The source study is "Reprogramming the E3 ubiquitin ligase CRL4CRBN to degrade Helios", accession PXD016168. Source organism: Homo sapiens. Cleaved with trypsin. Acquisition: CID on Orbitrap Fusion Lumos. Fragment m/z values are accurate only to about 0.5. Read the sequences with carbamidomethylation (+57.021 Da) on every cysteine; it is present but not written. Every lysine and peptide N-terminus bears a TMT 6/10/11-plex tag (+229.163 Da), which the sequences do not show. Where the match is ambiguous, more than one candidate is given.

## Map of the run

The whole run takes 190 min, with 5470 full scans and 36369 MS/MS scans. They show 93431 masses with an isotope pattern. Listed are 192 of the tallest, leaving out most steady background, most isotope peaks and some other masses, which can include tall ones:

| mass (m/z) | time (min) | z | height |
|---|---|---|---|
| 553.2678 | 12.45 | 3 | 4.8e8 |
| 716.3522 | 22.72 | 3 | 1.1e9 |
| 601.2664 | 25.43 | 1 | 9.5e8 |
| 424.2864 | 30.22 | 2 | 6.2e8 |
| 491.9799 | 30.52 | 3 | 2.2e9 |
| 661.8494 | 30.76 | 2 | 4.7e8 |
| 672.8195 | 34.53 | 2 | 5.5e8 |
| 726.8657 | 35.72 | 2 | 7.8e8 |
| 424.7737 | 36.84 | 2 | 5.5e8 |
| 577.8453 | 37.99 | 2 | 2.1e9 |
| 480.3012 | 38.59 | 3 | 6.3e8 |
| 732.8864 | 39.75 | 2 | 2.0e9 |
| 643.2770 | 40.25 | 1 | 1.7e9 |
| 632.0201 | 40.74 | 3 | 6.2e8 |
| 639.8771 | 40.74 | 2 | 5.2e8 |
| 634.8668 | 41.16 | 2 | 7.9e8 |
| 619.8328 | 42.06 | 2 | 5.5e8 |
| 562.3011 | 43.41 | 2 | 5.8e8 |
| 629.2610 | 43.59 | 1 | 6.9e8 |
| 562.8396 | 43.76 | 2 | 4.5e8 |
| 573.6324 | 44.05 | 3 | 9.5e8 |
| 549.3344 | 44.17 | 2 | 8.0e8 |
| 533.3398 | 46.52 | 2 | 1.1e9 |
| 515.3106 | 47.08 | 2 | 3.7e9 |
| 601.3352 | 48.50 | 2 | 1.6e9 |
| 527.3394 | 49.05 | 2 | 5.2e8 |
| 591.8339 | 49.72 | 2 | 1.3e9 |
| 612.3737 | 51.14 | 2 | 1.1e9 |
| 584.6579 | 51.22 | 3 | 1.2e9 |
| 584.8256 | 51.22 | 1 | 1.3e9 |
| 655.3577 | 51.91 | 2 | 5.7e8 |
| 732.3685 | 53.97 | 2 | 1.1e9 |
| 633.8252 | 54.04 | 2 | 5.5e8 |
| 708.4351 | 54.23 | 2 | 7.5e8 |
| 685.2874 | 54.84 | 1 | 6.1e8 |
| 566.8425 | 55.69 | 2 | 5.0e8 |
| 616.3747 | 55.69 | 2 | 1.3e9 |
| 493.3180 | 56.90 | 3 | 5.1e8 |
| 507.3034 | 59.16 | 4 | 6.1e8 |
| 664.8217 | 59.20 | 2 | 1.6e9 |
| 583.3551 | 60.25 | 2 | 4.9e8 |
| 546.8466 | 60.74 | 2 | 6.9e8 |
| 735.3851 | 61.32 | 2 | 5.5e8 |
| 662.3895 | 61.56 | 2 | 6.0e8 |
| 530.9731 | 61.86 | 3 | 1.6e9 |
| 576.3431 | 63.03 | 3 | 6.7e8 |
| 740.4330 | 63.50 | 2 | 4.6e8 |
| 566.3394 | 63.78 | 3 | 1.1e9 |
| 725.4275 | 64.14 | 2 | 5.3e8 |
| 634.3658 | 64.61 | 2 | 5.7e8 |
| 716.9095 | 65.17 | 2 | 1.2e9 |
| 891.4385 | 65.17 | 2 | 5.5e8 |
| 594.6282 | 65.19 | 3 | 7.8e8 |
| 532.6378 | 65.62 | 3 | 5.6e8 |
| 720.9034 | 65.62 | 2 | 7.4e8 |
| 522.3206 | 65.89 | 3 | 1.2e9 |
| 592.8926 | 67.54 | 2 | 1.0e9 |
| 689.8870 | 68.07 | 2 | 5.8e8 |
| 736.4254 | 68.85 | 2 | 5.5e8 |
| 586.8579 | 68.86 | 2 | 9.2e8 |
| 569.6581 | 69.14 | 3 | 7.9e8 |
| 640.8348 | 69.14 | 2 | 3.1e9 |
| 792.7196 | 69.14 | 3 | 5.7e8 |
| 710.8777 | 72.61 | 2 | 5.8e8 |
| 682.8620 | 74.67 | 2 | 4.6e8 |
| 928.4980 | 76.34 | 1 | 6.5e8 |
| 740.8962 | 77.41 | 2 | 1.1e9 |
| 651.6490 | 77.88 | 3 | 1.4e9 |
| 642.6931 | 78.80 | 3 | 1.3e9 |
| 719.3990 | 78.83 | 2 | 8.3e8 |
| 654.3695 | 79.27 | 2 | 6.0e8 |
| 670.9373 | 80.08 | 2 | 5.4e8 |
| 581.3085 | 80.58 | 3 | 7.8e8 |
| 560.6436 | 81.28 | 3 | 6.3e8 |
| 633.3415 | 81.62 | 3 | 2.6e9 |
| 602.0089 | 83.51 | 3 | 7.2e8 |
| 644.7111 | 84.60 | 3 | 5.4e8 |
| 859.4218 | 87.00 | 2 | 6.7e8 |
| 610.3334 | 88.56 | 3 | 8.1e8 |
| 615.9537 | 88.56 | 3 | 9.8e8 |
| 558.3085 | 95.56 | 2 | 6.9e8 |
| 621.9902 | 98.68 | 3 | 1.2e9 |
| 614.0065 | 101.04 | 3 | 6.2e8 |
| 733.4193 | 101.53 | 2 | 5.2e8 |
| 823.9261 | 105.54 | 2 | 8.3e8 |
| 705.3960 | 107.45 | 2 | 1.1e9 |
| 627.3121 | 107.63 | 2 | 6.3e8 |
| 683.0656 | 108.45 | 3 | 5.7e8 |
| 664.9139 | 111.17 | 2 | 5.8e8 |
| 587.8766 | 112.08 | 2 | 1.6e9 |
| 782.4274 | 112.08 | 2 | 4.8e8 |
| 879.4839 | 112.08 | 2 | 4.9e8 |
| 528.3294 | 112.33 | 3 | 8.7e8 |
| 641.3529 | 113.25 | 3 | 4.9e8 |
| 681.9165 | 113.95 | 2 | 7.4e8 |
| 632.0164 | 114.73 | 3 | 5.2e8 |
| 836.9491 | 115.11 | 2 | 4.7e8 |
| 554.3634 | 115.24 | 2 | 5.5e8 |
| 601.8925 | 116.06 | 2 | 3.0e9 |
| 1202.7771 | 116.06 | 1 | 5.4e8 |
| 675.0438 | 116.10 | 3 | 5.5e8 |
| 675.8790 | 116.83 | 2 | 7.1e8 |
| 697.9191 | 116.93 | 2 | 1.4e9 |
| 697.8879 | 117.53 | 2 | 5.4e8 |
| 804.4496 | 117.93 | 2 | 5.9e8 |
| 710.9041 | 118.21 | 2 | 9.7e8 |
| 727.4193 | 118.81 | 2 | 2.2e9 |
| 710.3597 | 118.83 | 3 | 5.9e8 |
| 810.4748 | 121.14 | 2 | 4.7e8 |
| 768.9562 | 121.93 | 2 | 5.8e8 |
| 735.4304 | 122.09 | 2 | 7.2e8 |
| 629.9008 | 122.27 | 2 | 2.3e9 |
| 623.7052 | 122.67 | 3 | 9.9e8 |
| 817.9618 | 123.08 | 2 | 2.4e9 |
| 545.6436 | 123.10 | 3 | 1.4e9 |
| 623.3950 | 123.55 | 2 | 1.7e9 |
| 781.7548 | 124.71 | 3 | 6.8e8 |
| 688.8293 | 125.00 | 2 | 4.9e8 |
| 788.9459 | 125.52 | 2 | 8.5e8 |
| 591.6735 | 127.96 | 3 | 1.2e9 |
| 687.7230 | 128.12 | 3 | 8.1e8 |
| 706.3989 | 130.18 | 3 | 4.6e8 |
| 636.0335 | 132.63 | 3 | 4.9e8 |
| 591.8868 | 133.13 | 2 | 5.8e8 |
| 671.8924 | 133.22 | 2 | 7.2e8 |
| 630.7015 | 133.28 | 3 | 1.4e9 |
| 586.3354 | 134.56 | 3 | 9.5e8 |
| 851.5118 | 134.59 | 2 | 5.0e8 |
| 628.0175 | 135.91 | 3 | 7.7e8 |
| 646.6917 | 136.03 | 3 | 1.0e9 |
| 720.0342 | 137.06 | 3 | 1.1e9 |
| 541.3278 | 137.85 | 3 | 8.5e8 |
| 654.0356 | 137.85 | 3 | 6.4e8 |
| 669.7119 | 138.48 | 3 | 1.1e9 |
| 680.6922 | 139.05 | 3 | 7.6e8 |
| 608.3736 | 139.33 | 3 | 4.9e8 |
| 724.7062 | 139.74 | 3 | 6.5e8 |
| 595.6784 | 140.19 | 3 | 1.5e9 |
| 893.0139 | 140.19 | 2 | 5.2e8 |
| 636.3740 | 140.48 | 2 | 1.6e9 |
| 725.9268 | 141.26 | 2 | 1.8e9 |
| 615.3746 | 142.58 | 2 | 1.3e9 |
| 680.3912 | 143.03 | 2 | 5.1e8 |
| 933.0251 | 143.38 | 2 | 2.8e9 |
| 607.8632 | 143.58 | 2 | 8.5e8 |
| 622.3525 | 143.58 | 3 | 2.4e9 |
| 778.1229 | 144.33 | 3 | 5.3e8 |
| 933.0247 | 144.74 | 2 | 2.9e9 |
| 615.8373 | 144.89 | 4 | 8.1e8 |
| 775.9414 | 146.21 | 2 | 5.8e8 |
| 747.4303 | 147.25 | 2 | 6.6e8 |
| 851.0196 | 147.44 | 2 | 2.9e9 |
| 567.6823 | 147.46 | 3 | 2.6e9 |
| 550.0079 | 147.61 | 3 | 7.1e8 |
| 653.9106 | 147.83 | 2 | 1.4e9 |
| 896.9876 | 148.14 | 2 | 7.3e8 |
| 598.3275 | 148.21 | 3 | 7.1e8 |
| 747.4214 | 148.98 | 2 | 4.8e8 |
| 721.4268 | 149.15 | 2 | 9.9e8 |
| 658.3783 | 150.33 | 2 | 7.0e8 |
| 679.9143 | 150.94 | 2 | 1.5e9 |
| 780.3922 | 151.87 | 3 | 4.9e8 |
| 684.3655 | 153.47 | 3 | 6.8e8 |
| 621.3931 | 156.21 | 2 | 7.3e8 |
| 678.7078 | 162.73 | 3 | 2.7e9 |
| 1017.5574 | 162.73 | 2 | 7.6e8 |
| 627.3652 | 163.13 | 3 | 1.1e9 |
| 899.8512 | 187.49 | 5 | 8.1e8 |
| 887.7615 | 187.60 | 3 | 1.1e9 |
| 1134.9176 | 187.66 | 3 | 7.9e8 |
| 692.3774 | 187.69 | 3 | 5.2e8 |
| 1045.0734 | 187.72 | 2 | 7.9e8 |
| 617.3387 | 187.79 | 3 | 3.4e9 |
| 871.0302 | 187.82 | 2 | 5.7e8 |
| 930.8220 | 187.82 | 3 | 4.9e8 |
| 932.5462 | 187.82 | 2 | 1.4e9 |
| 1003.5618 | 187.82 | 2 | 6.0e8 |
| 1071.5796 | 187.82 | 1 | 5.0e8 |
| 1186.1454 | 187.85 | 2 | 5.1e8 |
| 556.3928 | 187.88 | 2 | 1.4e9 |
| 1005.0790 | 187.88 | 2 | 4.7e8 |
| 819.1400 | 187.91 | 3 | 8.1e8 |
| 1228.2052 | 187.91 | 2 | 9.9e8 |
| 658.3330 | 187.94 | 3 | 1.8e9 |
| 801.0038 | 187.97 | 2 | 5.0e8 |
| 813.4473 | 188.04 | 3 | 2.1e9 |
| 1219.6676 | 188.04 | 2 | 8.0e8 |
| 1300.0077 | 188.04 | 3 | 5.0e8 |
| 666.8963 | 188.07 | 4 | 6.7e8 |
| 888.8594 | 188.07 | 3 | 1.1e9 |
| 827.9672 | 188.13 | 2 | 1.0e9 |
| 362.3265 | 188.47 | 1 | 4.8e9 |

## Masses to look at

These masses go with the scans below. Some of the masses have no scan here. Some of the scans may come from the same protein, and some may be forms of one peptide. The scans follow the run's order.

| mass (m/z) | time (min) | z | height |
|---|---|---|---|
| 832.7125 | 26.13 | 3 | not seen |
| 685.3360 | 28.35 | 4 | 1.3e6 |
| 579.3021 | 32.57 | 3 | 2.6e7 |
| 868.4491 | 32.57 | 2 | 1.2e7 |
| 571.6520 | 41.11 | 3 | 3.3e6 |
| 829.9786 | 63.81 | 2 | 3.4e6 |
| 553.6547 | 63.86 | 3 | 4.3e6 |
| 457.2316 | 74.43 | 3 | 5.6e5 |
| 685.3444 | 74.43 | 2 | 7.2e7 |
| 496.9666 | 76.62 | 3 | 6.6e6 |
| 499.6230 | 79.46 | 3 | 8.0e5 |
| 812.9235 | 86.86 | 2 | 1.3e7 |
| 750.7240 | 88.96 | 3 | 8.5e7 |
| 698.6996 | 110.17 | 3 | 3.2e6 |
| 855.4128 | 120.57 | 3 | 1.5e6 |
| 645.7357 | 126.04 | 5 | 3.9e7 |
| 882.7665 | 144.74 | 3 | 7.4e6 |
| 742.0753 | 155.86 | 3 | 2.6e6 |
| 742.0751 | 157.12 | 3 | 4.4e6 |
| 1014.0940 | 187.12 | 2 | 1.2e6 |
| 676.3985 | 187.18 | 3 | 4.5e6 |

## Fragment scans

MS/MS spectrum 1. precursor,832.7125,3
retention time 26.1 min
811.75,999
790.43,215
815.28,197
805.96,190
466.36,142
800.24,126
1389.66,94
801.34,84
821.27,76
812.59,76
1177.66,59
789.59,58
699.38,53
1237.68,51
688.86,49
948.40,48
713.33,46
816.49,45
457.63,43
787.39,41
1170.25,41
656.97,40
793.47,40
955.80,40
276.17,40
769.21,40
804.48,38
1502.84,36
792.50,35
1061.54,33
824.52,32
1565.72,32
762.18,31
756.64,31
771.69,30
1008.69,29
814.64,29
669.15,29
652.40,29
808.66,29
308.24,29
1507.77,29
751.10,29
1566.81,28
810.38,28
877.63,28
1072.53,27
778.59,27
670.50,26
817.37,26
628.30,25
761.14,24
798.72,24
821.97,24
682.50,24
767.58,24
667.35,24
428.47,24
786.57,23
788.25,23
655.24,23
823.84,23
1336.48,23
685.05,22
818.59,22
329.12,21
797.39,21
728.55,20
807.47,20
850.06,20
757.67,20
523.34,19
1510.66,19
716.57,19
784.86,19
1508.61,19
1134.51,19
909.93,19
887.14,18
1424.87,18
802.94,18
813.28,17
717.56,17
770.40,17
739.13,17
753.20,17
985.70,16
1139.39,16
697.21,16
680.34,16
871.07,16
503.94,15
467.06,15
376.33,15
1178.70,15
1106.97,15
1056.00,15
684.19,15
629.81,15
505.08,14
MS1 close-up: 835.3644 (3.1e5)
Ions assigned: {"y3 +EM[Oxidation]K": 652.40, "y7": 1072.53, "y11": 1565.72, "b6++": 466.36, "b12-H2O++": 811.75, "y11 isotope": 1566.81}
Plausible peptides:
1. RNDNSDYCGISEGM[Oxidation]EM[Oxidation]K (tentative, 55%)
Source protein: CASP8-associated protein 2 (CASP8AP2, Q9UKL3), if the peptide is right

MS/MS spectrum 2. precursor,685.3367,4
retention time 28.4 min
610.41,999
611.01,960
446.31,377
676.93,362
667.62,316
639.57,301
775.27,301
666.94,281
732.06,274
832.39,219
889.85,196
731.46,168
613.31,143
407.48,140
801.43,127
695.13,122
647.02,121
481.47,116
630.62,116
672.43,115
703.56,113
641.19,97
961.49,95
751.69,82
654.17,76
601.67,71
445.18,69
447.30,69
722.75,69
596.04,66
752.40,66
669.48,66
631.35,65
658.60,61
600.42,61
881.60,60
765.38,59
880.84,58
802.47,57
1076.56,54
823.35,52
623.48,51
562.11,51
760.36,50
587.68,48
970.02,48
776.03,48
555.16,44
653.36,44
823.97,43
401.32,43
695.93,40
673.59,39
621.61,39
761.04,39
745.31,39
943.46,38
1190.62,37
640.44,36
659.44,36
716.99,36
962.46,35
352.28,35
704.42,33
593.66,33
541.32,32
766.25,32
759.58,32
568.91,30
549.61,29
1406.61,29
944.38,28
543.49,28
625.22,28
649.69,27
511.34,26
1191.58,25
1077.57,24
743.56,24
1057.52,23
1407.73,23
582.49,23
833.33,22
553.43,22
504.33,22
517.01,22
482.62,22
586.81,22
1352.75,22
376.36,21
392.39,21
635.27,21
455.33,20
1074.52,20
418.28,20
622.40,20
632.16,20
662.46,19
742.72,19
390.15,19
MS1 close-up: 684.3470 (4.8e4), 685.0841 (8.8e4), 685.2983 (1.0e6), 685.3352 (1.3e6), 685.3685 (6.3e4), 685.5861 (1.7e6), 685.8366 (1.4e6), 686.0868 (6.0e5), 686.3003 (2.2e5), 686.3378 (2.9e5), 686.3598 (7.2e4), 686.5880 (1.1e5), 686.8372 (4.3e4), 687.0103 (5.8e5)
Ions assigned: {"y1 +K": 376.36, "y9++": 610.41, "y10++ +L": 666.94, "y11++ +E": 731.46, "y12++ +S": 775.27, "y13++ +N": 832.39, "y14++ +D": 889.85, "y15+++ +C": 647.02, "b2 +SE": 446.31, "b3 +P": 543.49, "b6 +GSN": 801.43, "b7 +C": 961.49, "b7++": 481.47, "b8 +D": 1076.56, "b9 +N": 1190.62, "b10++ +S": 639.57, "b11 +E": 1406.61, "b7-H2O": 943.46, "b10-H2O++": 630.62, "b11-H2O++": 695.13, "b12-H2O++": 751.69, "a2": 418.28, "b2 isotope": 447.30, "b6 isotope": 802.47, "b7-H2O isotope": 944.38, "b7 isotope": 962.46, "b8 isotope": 1077.57, "b9 isotope": 1191.58, "b11 isotope": 1407.73}
Plausible peptides:
1. SEPGSNCDNSELPGTLHNSHK (firm, 99%)
Source protein: CASP8-associated protein 2 (CASP8AP2, Q9UKL3)

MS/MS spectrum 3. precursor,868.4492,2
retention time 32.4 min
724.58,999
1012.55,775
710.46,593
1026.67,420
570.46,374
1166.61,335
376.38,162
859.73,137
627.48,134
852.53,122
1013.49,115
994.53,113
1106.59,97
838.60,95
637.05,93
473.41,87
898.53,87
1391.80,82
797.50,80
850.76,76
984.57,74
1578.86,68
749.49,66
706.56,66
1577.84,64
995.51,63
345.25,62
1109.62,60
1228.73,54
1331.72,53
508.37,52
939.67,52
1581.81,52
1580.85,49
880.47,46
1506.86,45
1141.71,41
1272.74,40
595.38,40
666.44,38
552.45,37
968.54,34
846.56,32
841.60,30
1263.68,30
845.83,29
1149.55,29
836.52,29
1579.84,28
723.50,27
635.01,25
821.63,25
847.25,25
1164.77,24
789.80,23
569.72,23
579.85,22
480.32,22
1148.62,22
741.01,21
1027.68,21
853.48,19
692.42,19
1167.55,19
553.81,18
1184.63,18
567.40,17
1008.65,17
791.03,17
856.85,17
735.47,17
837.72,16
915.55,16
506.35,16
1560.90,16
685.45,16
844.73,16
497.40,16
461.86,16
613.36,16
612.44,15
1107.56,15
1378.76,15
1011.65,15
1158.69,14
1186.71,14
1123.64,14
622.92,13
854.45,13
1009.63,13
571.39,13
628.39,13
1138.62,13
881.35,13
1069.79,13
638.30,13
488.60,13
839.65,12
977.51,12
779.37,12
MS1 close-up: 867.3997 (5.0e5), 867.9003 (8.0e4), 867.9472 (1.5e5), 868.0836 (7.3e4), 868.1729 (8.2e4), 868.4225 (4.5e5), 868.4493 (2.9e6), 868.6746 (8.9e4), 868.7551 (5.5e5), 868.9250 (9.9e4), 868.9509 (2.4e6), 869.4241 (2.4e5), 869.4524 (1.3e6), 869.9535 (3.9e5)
Ions assigned: {"y1 +K": 376.38, "y2 +P": 473.41, "y3 +P": 570.46, "y4 +G": 627.48, "y5 +P": 724.58, "y6 +N": 838.60, "y7 +T": 939.67, "y8 +S": 1026.67, "y9 +D": 1141.71, "y10 +S": 1228.73, "y11 +Y": 1391.80, "b1 +D": 345.25, "b2 +Y": 508.37, "b3 +S": 595.38, "b4 +D": 710.46, "b5 +S": 797.50, "b6 +T": 898.53, "b7 +N": 1012.55, "b8 +P": 1109.62, "b9 +G": 1166.61, "b10 +P": 1263.68, "y3-H2O": 552.45, "y5-H2O": 706.56, "y6-NH3": 821.63, "b6-H2O": 880.47, "b7-H2O": 994.53, "b9-H2O": 1148.62, "b9-NH3": 1149.55, "a2": 480.32, "a7": 984.57, "prec-H2O++": 859.73, "y3 isotope": 571.39, "y4 isotope": 628.39, "y6 isotope": 839.65, "b6-H2O isotope": 881.35, "b7 isotope": 1013.49, "y8 isotope": 1027.68, "b9 isotope": 1167.55}
Plausible peptides:
1. DYSDSTNPGPPK (firm, 99%)
Source protein: DNA nucleotidylexotransferase (DNTT, P04053)

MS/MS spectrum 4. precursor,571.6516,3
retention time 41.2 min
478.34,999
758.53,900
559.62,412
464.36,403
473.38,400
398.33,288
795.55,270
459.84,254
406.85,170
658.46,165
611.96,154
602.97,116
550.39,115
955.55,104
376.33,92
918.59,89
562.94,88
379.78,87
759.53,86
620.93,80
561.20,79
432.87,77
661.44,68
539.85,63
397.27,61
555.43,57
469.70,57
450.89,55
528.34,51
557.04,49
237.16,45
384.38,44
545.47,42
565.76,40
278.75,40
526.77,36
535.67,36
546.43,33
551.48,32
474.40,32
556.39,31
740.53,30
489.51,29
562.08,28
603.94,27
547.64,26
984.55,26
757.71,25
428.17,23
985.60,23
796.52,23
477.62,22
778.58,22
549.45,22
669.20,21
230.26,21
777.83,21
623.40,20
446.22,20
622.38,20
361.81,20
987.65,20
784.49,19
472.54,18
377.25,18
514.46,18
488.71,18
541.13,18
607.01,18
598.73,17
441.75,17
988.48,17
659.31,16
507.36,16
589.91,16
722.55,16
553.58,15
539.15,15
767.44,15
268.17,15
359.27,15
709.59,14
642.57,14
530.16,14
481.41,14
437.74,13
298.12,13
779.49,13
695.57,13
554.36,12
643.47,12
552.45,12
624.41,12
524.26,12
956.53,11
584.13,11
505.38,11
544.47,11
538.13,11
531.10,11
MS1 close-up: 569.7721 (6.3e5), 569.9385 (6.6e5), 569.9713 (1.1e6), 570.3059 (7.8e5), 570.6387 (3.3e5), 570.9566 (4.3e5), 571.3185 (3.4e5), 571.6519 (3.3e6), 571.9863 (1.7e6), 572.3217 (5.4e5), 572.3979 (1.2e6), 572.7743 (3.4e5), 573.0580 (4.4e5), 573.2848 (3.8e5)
Ions assigned: {"y1 +K": 376.33, "y2 +P": 473.38, "y4 +ST": 661.44, "y5 +P": 758.53, "y5++": 379.78, "y6 +C": 918.59, "y6++": 459.84, "y7++ +H": 528.34, "b4": 658.46, "b5 +H": 795.55, "b5++": 398.33, "b6 +C": 955.55, "b6++": 478.34, "b9++ +PST": 620.93, "y5-H2O": 740.53, "b9-H2O++": 611.96, "y1 isotope": 377.25, "y2 isotope": 474.40, "b4 isotope": 659.31, "y5 isotope": 759.53, "b5 isotope": 796.52, "b6 isotope": 956.53}
Plausible peptides:
1. SLEVHCPSTPK (firm, 99%)
Source protein: CASP8-associated protein 2 (CASP8AP2, Q9UKL3)

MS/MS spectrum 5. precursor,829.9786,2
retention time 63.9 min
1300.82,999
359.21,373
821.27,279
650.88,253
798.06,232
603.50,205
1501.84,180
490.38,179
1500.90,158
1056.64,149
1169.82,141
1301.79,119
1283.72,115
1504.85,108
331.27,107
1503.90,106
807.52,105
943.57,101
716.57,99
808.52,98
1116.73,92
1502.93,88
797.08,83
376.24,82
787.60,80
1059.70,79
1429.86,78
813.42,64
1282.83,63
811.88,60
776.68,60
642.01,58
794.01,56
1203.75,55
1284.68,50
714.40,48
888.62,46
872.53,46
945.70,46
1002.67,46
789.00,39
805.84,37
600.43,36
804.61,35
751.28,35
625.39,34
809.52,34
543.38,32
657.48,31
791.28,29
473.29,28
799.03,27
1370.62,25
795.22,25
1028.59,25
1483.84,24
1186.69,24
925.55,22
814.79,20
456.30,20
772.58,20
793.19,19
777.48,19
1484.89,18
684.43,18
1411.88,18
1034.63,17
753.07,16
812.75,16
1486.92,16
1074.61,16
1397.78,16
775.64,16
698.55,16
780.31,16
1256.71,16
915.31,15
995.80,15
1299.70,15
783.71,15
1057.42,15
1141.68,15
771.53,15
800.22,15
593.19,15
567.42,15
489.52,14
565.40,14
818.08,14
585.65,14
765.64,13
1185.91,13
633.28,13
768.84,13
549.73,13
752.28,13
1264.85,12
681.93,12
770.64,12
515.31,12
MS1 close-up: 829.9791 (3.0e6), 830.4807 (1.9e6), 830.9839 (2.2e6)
Ions assigned: {"y1 +K": 376.24, "y2 +N": 490.38, "y3 +L": 603.50, "y4 +L": 716.57, "y5 +A": 787.60, "y6 +T": 888.62, "y7 +G": 945.70, "y8 +G": 1002.67, "y9 +G": 1059.70, "y10 +G": 1116.73, "y11 +S": 1203.75, "y12 +P": 1300.82, "y12++": 650.88, "b1 +E": 359.21, "b2 +P": 456.30, "b3 +S": 543.38, "b4 +G": 600.43, "b5 +G": 657.48, "b6 +G": 714.40, "b8 +GT": 872.53, "b9 +A": 943.57, "b10 +L": 1056.64, "b11 +L": 1169.82, "b12 +N": 1283.72, "y11-NH3": 1186.69, "y12-H2O": 1282.83, "b9-H2O": 925.55, "a1": 331.27, "a10": 1028.59, "prec-H2O++": 821.27, "b12 isotope": 1284.68, "y12 isotope": 1301.79}
Plausible peptides:
1. EPSGGGGTALLNK (firm, 99%)
Source protein: mRNA decay activator protein ZFP36L2 (ZFP36L2, P47974)

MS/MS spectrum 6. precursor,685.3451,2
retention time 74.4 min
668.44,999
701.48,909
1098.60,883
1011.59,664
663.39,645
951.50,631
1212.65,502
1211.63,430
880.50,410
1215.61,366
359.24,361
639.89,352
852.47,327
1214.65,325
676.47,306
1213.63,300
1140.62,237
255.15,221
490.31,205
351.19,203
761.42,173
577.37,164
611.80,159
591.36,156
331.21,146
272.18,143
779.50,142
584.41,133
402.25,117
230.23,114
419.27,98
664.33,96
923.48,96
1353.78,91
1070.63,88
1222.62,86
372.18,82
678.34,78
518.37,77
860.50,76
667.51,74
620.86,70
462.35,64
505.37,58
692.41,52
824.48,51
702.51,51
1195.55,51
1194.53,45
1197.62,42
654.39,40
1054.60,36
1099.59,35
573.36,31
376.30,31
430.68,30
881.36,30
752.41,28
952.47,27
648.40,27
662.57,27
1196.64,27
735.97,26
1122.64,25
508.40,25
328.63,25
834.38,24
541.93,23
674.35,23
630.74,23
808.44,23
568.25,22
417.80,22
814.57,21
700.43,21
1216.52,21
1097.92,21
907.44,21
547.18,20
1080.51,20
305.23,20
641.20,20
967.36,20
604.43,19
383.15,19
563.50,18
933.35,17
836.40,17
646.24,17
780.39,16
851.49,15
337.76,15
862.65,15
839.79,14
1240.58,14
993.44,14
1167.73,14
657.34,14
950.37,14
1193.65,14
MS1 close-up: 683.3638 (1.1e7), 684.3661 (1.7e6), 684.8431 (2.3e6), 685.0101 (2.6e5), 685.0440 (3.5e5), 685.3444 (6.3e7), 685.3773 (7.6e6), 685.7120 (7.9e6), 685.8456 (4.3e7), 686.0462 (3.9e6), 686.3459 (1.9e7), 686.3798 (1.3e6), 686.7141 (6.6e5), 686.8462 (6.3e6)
Ions assigned: {"y2 +PR": 272.18, "y3 +F": 419.27, "y4 +V": 518.37, "y5 +C": 678.34, "y6 +T": 779.50, "y7 +T": 880.50, "y8 +M": 1011.59, "b1 +E": 359.24, "b2 +M": 490.31, "b3 +T": 591.36, "b4 +T": 692.41, "b5 +C": 852.47, "b6 +V": 951.50, "b7 +F": 1098.60, "b8 +P": 1195.55, "y2-NH3": 255.15, "y3-NH3": 402.25, "y6-H2O": 761.42, "b3-H2O": 573.36, "b4-H2O": 674.35, "b5-H2O": 834.38, "b7-H2O": 1080.51, "a1": 331.21, "a2": 462.35, "a5": 824.48, "a6": 923.48, "prec-H2O++": 676.47, "y6 isotope": 780.39, "y7 isotope": 881.36, "b6 isotope": 952.47, "b7 isotope": 1099.59, "b8 isotope": 1196.64}
Plausible peptides:
1. EMTTCVFPR (firm, 99%)
Source protein: Poly(A)-specific ribonuclease PARN (PARN, O95453)

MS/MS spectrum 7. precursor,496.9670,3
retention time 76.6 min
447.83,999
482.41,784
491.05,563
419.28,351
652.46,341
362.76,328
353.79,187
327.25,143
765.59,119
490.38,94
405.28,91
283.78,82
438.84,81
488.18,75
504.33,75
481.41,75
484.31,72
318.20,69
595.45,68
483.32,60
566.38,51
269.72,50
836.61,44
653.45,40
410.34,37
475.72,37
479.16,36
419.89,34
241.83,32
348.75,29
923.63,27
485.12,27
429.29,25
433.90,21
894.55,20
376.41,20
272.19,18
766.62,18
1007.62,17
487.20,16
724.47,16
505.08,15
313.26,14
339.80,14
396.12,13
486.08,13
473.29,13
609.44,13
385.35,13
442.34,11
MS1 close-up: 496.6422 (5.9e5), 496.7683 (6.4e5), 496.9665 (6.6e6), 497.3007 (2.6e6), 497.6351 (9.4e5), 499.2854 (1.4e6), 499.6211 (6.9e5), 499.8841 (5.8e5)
Ions assigned: {"y2 +PR": 272.19, "y3 +L": 385.35, "y4 +P": 482.41, "y4++": 241.83, "y5 +I": 595.45, "y6 +G": 652.46, "y7 +L": 765.59, "y8 +A": 836.61, "y9 +S": 923.63, "b2 +QA": 429.29, "b3++ +H": 283.78, "b4 +S": 653.45, "b5 +A": 724.47, "b5++": 362.76, "b7 +LG": 894.55, "b7++": 447.83, "b8 +I": 1007.62, "b8++": 504.33, "b5-H2O++": 353.79, "b7-H2O++": 438.84, "prec-H2O+++": 491.05, "y4 isotope": 483.32, "y7 isotope": 766.62}
Plausible peptides:
1. QAHSALGIPLPR (firm, 99%)
Source protein: Armadillo repeat-containing protein 7 (ARMC7, Q9H6L4)

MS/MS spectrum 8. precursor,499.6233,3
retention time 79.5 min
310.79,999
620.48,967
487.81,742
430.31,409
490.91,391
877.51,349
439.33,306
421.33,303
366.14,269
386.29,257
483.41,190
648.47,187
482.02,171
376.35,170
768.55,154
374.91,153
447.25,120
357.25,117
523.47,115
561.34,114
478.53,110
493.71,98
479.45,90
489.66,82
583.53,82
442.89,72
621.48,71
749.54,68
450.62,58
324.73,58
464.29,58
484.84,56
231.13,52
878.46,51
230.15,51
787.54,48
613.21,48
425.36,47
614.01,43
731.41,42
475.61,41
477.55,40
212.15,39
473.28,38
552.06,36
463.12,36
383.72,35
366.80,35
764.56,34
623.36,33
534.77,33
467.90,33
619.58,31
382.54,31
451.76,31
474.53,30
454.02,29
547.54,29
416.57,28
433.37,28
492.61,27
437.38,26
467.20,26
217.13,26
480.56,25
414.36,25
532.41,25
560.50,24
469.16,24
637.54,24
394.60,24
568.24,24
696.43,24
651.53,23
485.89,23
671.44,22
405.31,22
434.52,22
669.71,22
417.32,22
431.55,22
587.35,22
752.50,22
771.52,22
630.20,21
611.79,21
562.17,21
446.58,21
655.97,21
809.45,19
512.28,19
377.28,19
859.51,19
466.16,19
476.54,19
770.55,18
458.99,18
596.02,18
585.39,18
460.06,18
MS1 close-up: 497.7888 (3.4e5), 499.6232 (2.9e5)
Ions assigned: {"y1 +K": 376.35, "y2 +F": 523.47, "y3 +P": 620.48, "y3++": 310.79, "y4++ +Q": 374.91, "y5++ +T": 425.36, "b4": 648.47, "b5 +T": 749.54, "b6 +Q": 877.51, "b6++": 439.33, "b7++ +P": 487.81, "b6-H2O++": 430.31, "b3 or b8++": 561.34, "prec-H2O+++": 493.71, "y1 isotope": 377.28, "y3 isotope": 621.48, "b6 isotope": 878.46}
Plausible peptides:
1. LM[Oxidation]ASTQPFK (firm, 99%)
Source protein: Poly(A)-specific ribonuclease PARN (PARN, O95453)

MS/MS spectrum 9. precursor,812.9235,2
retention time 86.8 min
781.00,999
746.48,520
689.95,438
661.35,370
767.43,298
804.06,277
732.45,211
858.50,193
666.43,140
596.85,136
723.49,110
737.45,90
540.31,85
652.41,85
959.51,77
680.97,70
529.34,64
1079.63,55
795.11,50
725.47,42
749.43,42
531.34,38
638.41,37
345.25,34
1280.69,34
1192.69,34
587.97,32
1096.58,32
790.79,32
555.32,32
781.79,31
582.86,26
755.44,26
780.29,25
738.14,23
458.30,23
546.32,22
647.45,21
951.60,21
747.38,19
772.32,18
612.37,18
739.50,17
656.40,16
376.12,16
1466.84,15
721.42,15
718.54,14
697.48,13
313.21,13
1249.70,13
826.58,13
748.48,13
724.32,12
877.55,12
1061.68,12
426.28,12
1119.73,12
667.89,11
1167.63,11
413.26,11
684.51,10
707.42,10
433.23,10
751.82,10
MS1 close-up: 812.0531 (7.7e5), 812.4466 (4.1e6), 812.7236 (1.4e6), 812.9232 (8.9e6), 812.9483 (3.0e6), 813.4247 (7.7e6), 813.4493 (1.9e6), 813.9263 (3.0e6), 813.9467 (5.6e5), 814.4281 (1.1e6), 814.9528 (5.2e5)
Ions assigned: {"y4": 433.23, "y5 +L": 546.32, "y8 +PSQ": 858.50, "y9 +T": 959.51, "y10 +H": 1096.58, "y12 +LA": 1280.69, "b1 +D": 345.25, "b2 +L": 458.30, "b3 +A": 529.34, "b4 +H": 666.43, "b5 +T": 767.43, "b7 +PS": 951.60, "b8 +Q": 1079.63, "b9 +L": 1192.69, "b9++": 596.85, "b10++ +E": 661.35, "b11++ +G": 689.95, "b12++ +L": 746.48, "b5-H2O": 749.43, "b10-H2O++": 652.41, "b12-H2O++": 737.45, "a4": 638.41, "prec-H2O++": 804.06}
Plausible peptides:
1. DLAHTPSQLEGLD (firm, 99%)
Source protein: Cyclin-K (CCNK, O75909)

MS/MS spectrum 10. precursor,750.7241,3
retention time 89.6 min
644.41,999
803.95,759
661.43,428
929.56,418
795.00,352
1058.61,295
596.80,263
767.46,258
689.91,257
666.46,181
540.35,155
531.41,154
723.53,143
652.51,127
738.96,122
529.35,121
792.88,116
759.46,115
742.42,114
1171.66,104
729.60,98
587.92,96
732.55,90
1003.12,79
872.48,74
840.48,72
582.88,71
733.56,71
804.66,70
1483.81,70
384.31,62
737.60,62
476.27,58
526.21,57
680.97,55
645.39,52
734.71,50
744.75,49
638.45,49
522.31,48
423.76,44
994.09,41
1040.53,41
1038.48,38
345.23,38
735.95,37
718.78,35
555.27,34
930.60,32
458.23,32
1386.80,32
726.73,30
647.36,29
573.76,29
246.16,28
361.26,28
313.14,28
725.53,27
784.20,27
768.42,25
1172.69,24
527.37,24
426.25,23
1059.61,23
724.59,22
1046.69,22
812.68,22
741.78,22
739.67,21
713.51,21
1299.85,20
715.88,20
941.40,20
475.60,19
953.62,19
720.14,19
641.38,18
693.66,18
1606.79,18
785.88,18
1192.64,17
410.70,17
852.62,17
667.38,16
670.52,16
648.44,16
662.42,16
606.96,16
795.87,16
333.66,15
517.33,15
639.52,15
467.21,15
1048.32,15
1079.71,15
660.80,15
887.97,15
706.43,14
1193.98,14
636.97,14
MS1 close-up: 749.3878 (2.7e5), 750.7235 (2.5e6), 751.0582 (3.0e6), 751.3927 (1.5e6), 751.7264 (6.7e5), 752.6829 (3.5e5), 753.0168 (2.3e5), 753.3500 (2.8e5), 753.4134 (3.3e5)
Compared with scan 9, the neutral mass is about 625.32 Da heavier. The peaks in common include that scan's b1, b3, b4, b5, b9++, b10++ and b11++. Moved by the same mass: scan 9's y4 to 1058.61 (y10 here), y5 to 1171.66 (y11 here), y8 to 1483.81 (y14 here).
Ions assigned: {"y2 +AR": 246.16, "y4 +TE": 476.27, "y6 +PA": 644.41, "y7 +D": 759.46, "y8 +L": 872.48, "y9 +G": 929.56, "y10 +E": 1058.61, "y11 +L": 1171.66, "y13 +SQ": 1386.80, "y14 +P": 1483.81, "y15++ +T": 792.88, "b1 +D": 345.23, "b3 +LA": 529.35, "b4 +H": 666.46, "b5 +T": 767.46, "b5++": 384.31, "b8++ +PSQ": 540.35, "b9++ +L": 596.80, "b10++ +E": 661.43, "b11++ +G": 689.91, "b13++ +LD": 803.95, "b17++": 1003.12, "y10-H2O": 1040.53, "b8-H2O++": 531.41, "b9-H2O++": 587.92, "b10-H2O++": 652.51, "b11-H2O++": 680.97, "b12-H2O++": 737.60, "b13-H2O++": 795.00, "b17-H2O++": 994.09, "a4": 638.45, "y14++ or y7-NH3": 742.42, "y6 isotope": 645.39, "b4 isotope": 667.38, "b5 isotope": 768.42, "y9 isotope": 930.60, "y10 isotope": 1059.61, "y11 isotope": 1172.69}
Plausible peptides:
1. DLAHTPSQLEGLDPATEAR (firm, 99%)
Source protein: Cyclin-K (CCNK, O75909)

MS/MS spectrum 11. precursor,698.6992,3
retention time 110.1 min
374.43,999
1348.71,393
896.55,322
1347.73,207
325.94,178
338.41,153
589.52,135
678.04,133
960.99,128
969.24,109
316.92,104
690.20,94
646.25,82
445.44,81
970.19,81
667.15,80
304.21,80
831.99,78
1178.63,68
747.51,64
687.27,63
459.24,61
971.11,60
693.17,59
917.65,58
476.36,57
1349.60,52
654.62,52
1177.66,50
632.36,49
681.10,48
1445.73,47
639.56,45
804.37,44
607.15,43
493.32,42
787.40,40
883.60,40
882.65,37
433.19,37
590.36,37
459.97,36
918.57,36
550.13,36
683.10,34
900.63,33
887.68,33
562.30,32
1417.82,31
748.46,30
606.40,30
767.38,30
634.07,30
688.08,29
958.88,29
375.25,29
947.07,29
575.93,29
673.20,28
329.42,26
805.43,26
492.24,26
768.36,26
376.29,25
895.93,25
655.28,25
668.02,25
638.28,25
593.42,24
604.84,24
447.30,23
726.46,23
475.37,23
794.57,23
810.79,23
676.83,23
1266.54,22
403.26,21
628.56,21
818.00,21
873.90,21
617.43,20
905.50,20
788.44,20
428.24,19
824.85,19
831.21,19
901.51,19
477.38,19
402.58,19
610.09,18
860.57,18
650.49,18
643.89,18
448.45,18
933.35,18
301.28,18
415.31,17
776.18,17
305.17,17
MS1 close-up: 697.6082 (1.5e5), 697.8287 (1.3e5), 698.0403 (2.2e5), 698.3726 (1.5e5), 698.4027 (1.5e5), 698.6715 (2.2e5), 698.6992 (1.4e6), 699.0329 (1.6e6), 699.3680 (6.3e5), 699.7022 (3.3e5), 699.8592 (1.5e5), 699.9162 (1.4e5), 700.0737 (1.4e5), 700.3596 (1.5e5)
Ions assigned: {"y2 +ER": 304.21, "y3 +E": 433.19, "y4 +E": 562.30, "y5 +Q": 690.20, "y6 +N": 804.37, "y11": 1347.73, "y14++ +FRN[Deamidated]": 883.60, "b1 +V": 329.42, "b2 +F": 476.36, "b3++ +R": 316.92, "b4 +N[Deamidated]": 747.51, "b4++": 374.43, "b6 +GI": 917.65, "b6-NH3": 900.63, "y9++ or b8++": 589.52, "b9++ or y10++": 646.25, "b2 isotope": 477.38, "b4 isotope": 748.46, "y6 isotope": 805.43, "b6-NH3 isotope": 901.51, "b6 isotope": 918.57}
Plausible peptides:
1. VFRN[Deamidated]GIPYLNQEEER (good, 90%)
Source protein: Poly(A)-specific ribonuclease PARN (PARN, O95453)

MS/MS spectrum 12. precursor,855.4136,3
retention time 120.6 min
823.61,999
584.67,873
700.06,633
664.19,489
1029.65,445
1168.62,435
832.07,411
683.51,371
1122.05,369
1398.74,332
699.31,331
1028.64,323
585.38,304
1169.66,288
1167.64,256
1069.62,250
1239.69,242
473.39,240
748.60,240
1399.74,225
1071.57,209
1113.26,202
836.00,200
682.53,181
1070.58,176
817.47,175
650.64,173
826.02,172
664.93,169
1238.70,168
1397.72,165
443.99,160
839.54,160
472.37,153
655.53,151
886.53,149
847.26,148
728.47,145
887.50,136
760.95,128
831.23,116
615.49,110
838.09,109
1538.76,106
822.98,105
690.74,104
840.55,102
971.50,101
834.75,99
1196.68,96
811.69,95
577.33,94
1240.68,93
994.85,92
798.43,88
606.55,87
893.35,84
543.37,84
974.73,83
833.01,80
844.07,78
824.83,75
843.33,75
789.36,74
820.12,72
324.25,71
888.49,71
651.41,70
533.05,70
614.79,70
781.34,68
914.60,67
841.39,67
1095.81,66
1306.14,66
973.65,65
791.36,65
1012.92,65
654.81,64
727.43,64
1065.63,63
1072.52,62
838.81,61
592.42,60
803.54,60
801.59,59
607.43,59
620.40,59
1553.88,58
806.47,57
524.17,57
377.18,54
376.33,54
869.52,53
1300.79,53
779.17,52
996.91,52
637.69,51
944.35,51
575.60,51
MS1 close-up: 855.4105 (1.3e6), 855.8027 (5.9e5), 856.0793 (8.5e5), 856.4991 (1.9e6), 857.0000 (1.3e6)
Ions assigned: {"y3 +SDR": 377.18, "y5 +SL": 577.33, "y7 +PD": 789.36, "y8 +P": 886.53, "y8++": 443.99, "y9 +S": 973.65, "y11 +PP": 1167.64, "y11++": 584.67, "y12 +A": 1238.70, "b8++": 606.55, "b9++ +D": 664.19, "b10 +A": 1397.72, "b10++": 699.31, "b16++": 994.85, "b4-H2O": 683.51, "b9-H3PO4++": 614.79, "b10-H3PO4++": 650.64, "b14-H3PO4++": 839.54, "prec-H3PO4+++": 822.98}
Plausible peptides:
1. RLSDS[Phospho]PVFDAPPSPPDSLSDR (good, 85%)
2. RLS[Phospho]DSPVFDAPPSPPDSLSDR (speculative, 10%)
Source protein: mRNA decay activator protein ZFP36L2 (ZFP36L2, P47974)

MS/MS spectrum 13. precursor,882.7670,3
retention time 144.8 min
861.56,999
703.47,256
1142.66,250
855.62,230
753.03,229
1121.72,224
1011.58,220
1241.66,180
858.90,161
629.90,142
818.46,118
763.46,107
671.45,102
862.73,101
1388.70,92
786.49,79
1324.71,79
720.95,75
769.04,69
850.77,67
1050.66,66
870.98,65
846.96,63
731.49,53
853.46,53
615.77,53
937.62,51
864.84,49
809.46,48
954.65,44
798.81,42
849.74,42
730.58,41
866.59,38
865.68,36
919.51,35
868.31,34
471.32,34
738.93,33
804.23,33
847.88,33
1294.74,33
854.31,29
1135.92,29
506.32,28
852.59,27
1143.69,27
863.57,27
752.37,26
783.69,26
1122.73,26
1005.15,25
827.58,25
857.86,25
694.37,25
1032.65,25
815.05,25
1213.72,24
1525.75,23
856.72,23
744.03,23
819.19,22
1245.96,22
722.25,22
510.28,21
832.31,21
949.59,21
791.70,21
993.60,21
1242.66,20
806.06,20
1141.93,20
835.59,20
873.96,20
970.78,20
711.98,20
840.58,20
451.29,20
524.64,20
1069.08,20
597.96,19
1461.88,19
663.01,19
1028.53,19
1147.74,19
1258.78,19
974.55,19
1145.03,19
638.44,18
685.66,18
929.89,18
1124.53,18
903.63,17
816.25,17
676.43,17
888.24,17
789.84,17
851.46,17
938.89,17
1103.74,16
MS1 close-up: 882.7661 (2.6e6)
Ions assigned: {"y4": 510.28, "y6 +NQ": 752.37, "y7 +T": 853.46, "y8 +T": 954.65, "y9 +G": 1011.58, "y10 +M": 1142.66, "y11 +V": 1241.66, "y12 +M[Oxidation]": 1388.70, "y13 +H": 1525.75, "y15++ +IA": 855.62, "b2 +FE": 506.32, "b8": 1050.66, "b9 +A": 1121.72, "b10++ +H": 629.90, "b11++ +M[Oxidation]": 703.47, "b12++ +V": 753.03, "b13++ +M": 818.46, "b17++": 1005.15, "y9-H2O": 993.60, "b7-H2O": 919.51, "b8-H2O": 1032.65, "b5 or y13++": 763.46, "y7 isotope": 854.31, "b9 isotope": 1122.73, "y10 isotope": 1143.69, "y11 isotope": 1242.66}
Plausible peptides:
1. FELGSSSIAHM[Oxidation]VMGTTNQFSTR (firm, 99%)
Source protein: Endoplasmic reticulum aminopeptidase 1 (ERAP1, Q9NZ08)

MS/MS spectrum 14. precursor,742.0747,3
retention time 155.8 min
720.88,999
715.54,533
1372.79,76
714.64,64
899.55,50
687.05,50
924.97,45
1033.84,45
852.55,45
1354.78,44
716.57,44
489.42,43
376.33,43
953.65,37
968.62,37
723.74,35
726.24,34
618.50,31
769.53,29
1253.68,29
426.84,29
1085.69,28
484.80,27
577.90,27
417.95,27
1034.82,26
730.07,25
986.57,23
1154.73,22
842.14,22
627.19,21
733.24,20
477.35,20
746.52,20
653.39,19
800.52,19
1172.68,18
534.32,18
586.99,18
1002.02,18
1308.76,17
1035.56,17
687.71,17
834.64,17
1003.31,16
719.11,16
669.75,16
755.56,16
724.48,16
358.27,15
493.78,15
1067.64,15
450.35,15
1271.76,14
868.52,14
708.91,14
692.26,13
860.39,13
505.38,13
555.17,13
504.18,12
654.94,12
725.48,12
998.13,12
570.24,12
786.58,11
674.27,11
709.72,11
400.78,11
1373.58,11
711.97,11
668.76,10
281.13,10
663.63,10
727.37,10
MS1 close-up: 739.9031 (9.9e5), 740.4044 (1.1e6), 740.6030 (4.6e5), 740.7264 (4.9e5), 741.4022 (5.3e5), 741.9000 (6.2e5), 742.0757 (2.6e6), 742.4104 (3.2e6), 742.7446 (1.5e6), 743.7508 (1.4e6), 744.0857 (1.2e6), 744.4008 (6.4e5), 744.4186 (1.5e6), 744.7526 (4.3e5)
Ions assigned: {"y1 +K": 376.33, "y2 +L": 489.42, "y3 +E": 618.50, "y4 +P": 715.54, "y5 +H": 852.55, "y5++": 426.84, "y6 +T": 953.65, "y6++": 477.35, "b5": 899.55, "b6 +S": 986.57, "b7 +V": 1085.69, "b8 +S": 1172.68, "b9 +V": 1271.76, "b10 +T": 1372.79, "b10++": 687.05, "y13-H2O++": 842.14, "b6-H2O": 968.62, "b8-H2O": 1154.73, "b8-H2O++": 577.90, "b9-H2O": 1253.68, "b10-H2O": 1354.78, "b11-H2O++": 746.52, "y4 isotope": 716.57}
Plausible peptides:
1. FM[Oxidation]EFVSVSVTHPELK (firm, 99%)
Source protein: Endoplasmic reticulum aminopeptidase 1 (ERAP1, Q9NZ08)

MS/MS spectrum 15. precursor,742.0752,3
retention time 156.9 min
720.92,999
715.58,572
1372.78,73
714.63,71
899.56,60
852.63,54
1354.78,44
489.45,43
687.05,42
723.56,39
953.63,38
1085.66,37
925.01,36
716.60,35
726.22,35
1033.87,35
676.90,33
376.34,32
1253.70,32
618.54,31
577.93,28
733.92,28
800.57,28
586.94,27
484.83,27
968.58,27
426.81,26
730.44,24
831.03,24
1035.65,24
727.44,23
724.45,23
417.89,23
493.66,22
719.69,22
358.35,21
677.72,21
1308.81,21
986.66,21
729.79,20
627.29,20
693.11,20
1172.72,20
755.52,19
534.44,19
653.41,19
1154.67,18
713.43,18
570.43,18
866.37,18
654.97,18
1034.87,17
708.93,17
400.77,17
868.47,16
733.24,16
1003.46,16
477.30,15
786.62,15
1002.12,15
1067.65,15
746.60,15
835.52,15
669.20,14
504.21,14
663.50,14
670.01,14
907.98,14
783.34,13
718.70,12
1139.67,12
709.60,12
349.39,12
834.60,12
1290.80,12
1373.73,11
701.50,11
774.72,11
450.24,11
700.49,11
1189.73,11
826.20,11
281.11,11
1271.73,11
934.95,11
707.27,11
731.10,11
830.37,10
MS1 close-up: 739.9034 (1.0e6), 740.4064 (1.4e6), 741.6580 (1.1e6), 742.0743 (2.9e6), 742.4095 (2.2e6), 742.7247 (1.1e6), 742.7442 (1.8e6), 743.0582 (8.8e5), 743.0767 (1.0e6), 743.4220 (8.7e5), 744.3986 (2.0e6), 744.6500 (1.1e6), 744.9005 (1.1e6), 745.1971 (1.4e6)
Same precursor as scan 14. Recurring here: that scan's b10, b10++, y1, y2, y3, y4, y5 and y6.
Ions assigned: {"y1 +K": 376.34, "y2 +L": 489.45, "y3 +E": 618.54, "y4 +P": 715.58, "y5 +H": 852.63, "y6 +T": 953.63, "b4": 800.57, "b5 +V": 899.56, "b6 +S": 986.66, "b7 +V": 1085.66, "b8++ +S": 586.94, "b10 +VT": 1372.78, "b10++": 687.05, "y10-NH3": 1308.81, "b6-H2O": 968.58, "b8-H2O++": 577.93, "b9-H2O": 1253.70, "b10-H2O": 1354.78, "y4 isotope": 716.60, "b10 isotope": 1373.73}
Plausible peptides:
1. FM[Oxidation]EFVSVSVTHPELK (firm, 99%)
Source protein: Endoplasmic reticulum aminopeptidase 1 (ERAP1, Q9NZ08)

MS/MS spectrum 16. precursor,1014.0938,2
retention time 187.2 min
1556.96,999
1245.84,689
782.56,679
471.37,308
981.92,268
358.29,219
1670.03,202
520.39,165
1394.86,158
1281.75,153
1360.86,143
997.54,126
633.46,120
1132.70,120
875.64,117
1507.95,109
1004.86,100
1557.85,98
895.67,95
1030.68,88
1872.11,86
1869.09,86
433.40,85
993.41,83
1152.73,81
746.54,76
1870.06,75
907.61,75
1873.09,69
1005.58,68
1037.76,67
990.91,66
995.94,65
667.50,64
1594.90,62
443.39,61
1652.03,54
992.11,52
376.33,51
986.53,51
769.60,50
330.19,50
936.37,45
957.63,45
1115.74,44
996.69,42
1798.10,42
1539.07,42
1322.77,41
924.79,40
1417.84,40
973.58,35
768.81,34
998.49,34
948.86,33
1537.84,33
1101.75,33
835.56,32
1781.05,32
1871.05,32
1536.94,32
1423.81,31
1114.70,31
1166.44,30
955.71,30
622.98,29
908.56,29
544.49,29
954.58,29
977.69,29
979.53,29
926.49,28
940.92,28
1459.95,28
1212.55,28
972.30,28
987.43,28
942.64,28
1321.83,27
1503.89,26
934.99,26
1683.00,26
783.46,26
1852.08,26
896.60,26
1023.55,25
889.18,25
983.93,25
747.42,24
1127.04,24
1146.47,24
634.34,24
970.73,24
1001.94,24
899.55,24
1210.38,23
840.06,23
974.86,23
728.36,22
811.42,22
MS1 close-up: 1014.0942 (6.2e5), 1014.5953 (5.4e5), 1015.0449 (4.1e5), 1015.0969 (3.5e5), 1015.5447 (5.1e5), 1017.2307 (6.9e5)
Ions assigned: {"y1 +K": 376.33, "y2 +G": 433.40, "y3 +S": 520.39, "y4 +L": 633.46, "y5 +I": 746.54, "y6 +E": 875.64, "y8 +QE": 1132.70, "y9 +I": 1245.84, "y10 +D": 1360.86, "y11 +V": 1459.95, "y12 +P": 1556.96, "y13 +L": 1670.03, "y13++": 835.56, "b1 +Q": 358.29, "b2 +L": 471.37, "b4 +PV": 667.50, "b5 +D": 782.56, "b6 +I": 895.67, "b8 +QE": 1152.73, "b9 +E": 1281.75, "b10 +I": 1394.86, "b11 +L": 1507.95, "b12 +S": 1594.90, "y8-H2O": 1114.70, "y8-NH3": 1115.74, "a2": 443.39, "y4 isotope": 634.34, "y5 isotope": 747.42, "b5 isotope": 783.46, "b6 isotope": 896.60, "y12 isotope": 1557.85}
Plausible peptides:
1. QLPVDIQEEILSGK (firm, 99%)
Source protein: DNA polymerase iota (POLI, Q9UNA4)

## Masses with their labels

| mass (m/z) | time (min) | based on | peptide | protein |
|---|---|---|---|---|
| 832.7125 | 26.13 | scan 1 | RNDNSDYCGISEGM[Oxidation]EM[Oxidation]K (uncertain) | CASP8AP2, if the peptide is right |
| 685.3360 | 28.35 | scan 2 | SEPGSNCDNSELPGTLHNSHK | CASP8AP2 |
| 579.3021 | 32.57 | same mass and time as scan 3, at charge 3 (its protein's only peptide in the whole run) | DYSDSTNPGPPK | DNTT (rests on one peptide) |
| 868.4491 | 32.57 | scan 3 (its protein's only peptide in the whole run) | DYSDSTNPGPPK | DNTT (rests on one peptide) |
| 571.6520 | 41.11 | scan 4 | SLEVHCPSTPK | CASP8AP2 |
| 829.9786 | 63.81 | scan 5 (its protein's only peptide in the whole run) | EPSGGGGTALLNK | ZFP36L2 (rests on one peptide) |
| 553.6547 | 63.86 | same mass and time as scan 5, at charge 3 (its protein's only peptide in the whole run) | EPSGGGGTALLNK | ZFP36L2 (rests on one peptide) |
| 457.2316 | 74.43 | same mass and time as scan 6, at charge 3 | EMTTCVFPR | PARN |
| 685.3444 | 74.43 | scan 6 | EMTTCVFPR | PARN |
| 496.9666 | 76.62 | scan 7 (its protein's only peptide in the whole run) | QAHSALGIPLPR | ARMC7 (rests on one peptide) |
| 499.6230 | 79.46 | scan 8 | LM[Oxidation]ASTQPFK | PARN |
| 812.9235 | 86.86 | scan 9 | DLAHTPSQLEGLD | CCNK |
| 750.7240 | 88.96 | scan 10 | DLAHTPSQLEGLDPATEAR | CCNK |
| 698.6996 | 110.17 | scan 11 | VFRN[Deamidated]GIPYLNQEEER | PARN |
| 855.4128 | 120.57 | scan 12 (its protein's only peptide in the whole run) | RLSDS[Phospho]PVFDAPPSPPDSLSDR (site uncertain) | ZFP36L2 (rests on one peptide) |
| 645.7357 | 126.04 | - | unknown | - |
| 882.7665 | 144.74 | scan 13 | FELGSSSIAHM[Oxidation]VMGTTNQFSTR | ERAP1 |
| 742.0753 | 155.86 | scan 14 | FM[Oxidation]EFVSVSVTHPELK | ERAP1 |
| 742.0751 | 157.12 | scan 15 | FM[Oxidation]EFVSVSVTHPELK | ERAP1 |
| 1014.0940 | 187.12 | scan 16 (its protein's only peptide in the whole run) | QLPVDIQEEILSGK | POLI (rests on one peptide) |
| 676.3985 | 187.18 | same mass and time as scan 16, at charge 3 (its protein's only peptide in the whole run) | QLPVDIQEEILSGK | POLI (rests on one peptide) |

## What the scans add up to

- Scans 2 and 4: 2 peptides of CASP8-associated protein 2 (CASP8AP2, Q9UKL3). These scans cover residues 1253-1263 and 1814-1834 of its 1982 residues. Scan 1 may belong here too.
- Scans 5 and 12: 2 peptides of mRNA decay activator protein ZFP36L2 (ZFP36L2, P47974). These scans cover residues 103-115 and 436-456 of its 494 residues.
- Scans 6, 8 and 11: 3 peptides of Poly(A)-specific ribonuclease PARN (PARN, O95453). These scans cover residues 126-140, 313-321 and 327-335 of its 639 residues.
- Scans 9 and 10: 2 peptides of Cyclin-K (CCNK, O75909). These scans cover residues 30-48 of its 580 residues.
- Scans 13, 14 and 15: 2 peptides of Endoplasmic reticulum aminopeptidase 1 (ERAP1, Q9NZ08). These scans cover residues 381-395 and 864-885 of its 941 residues.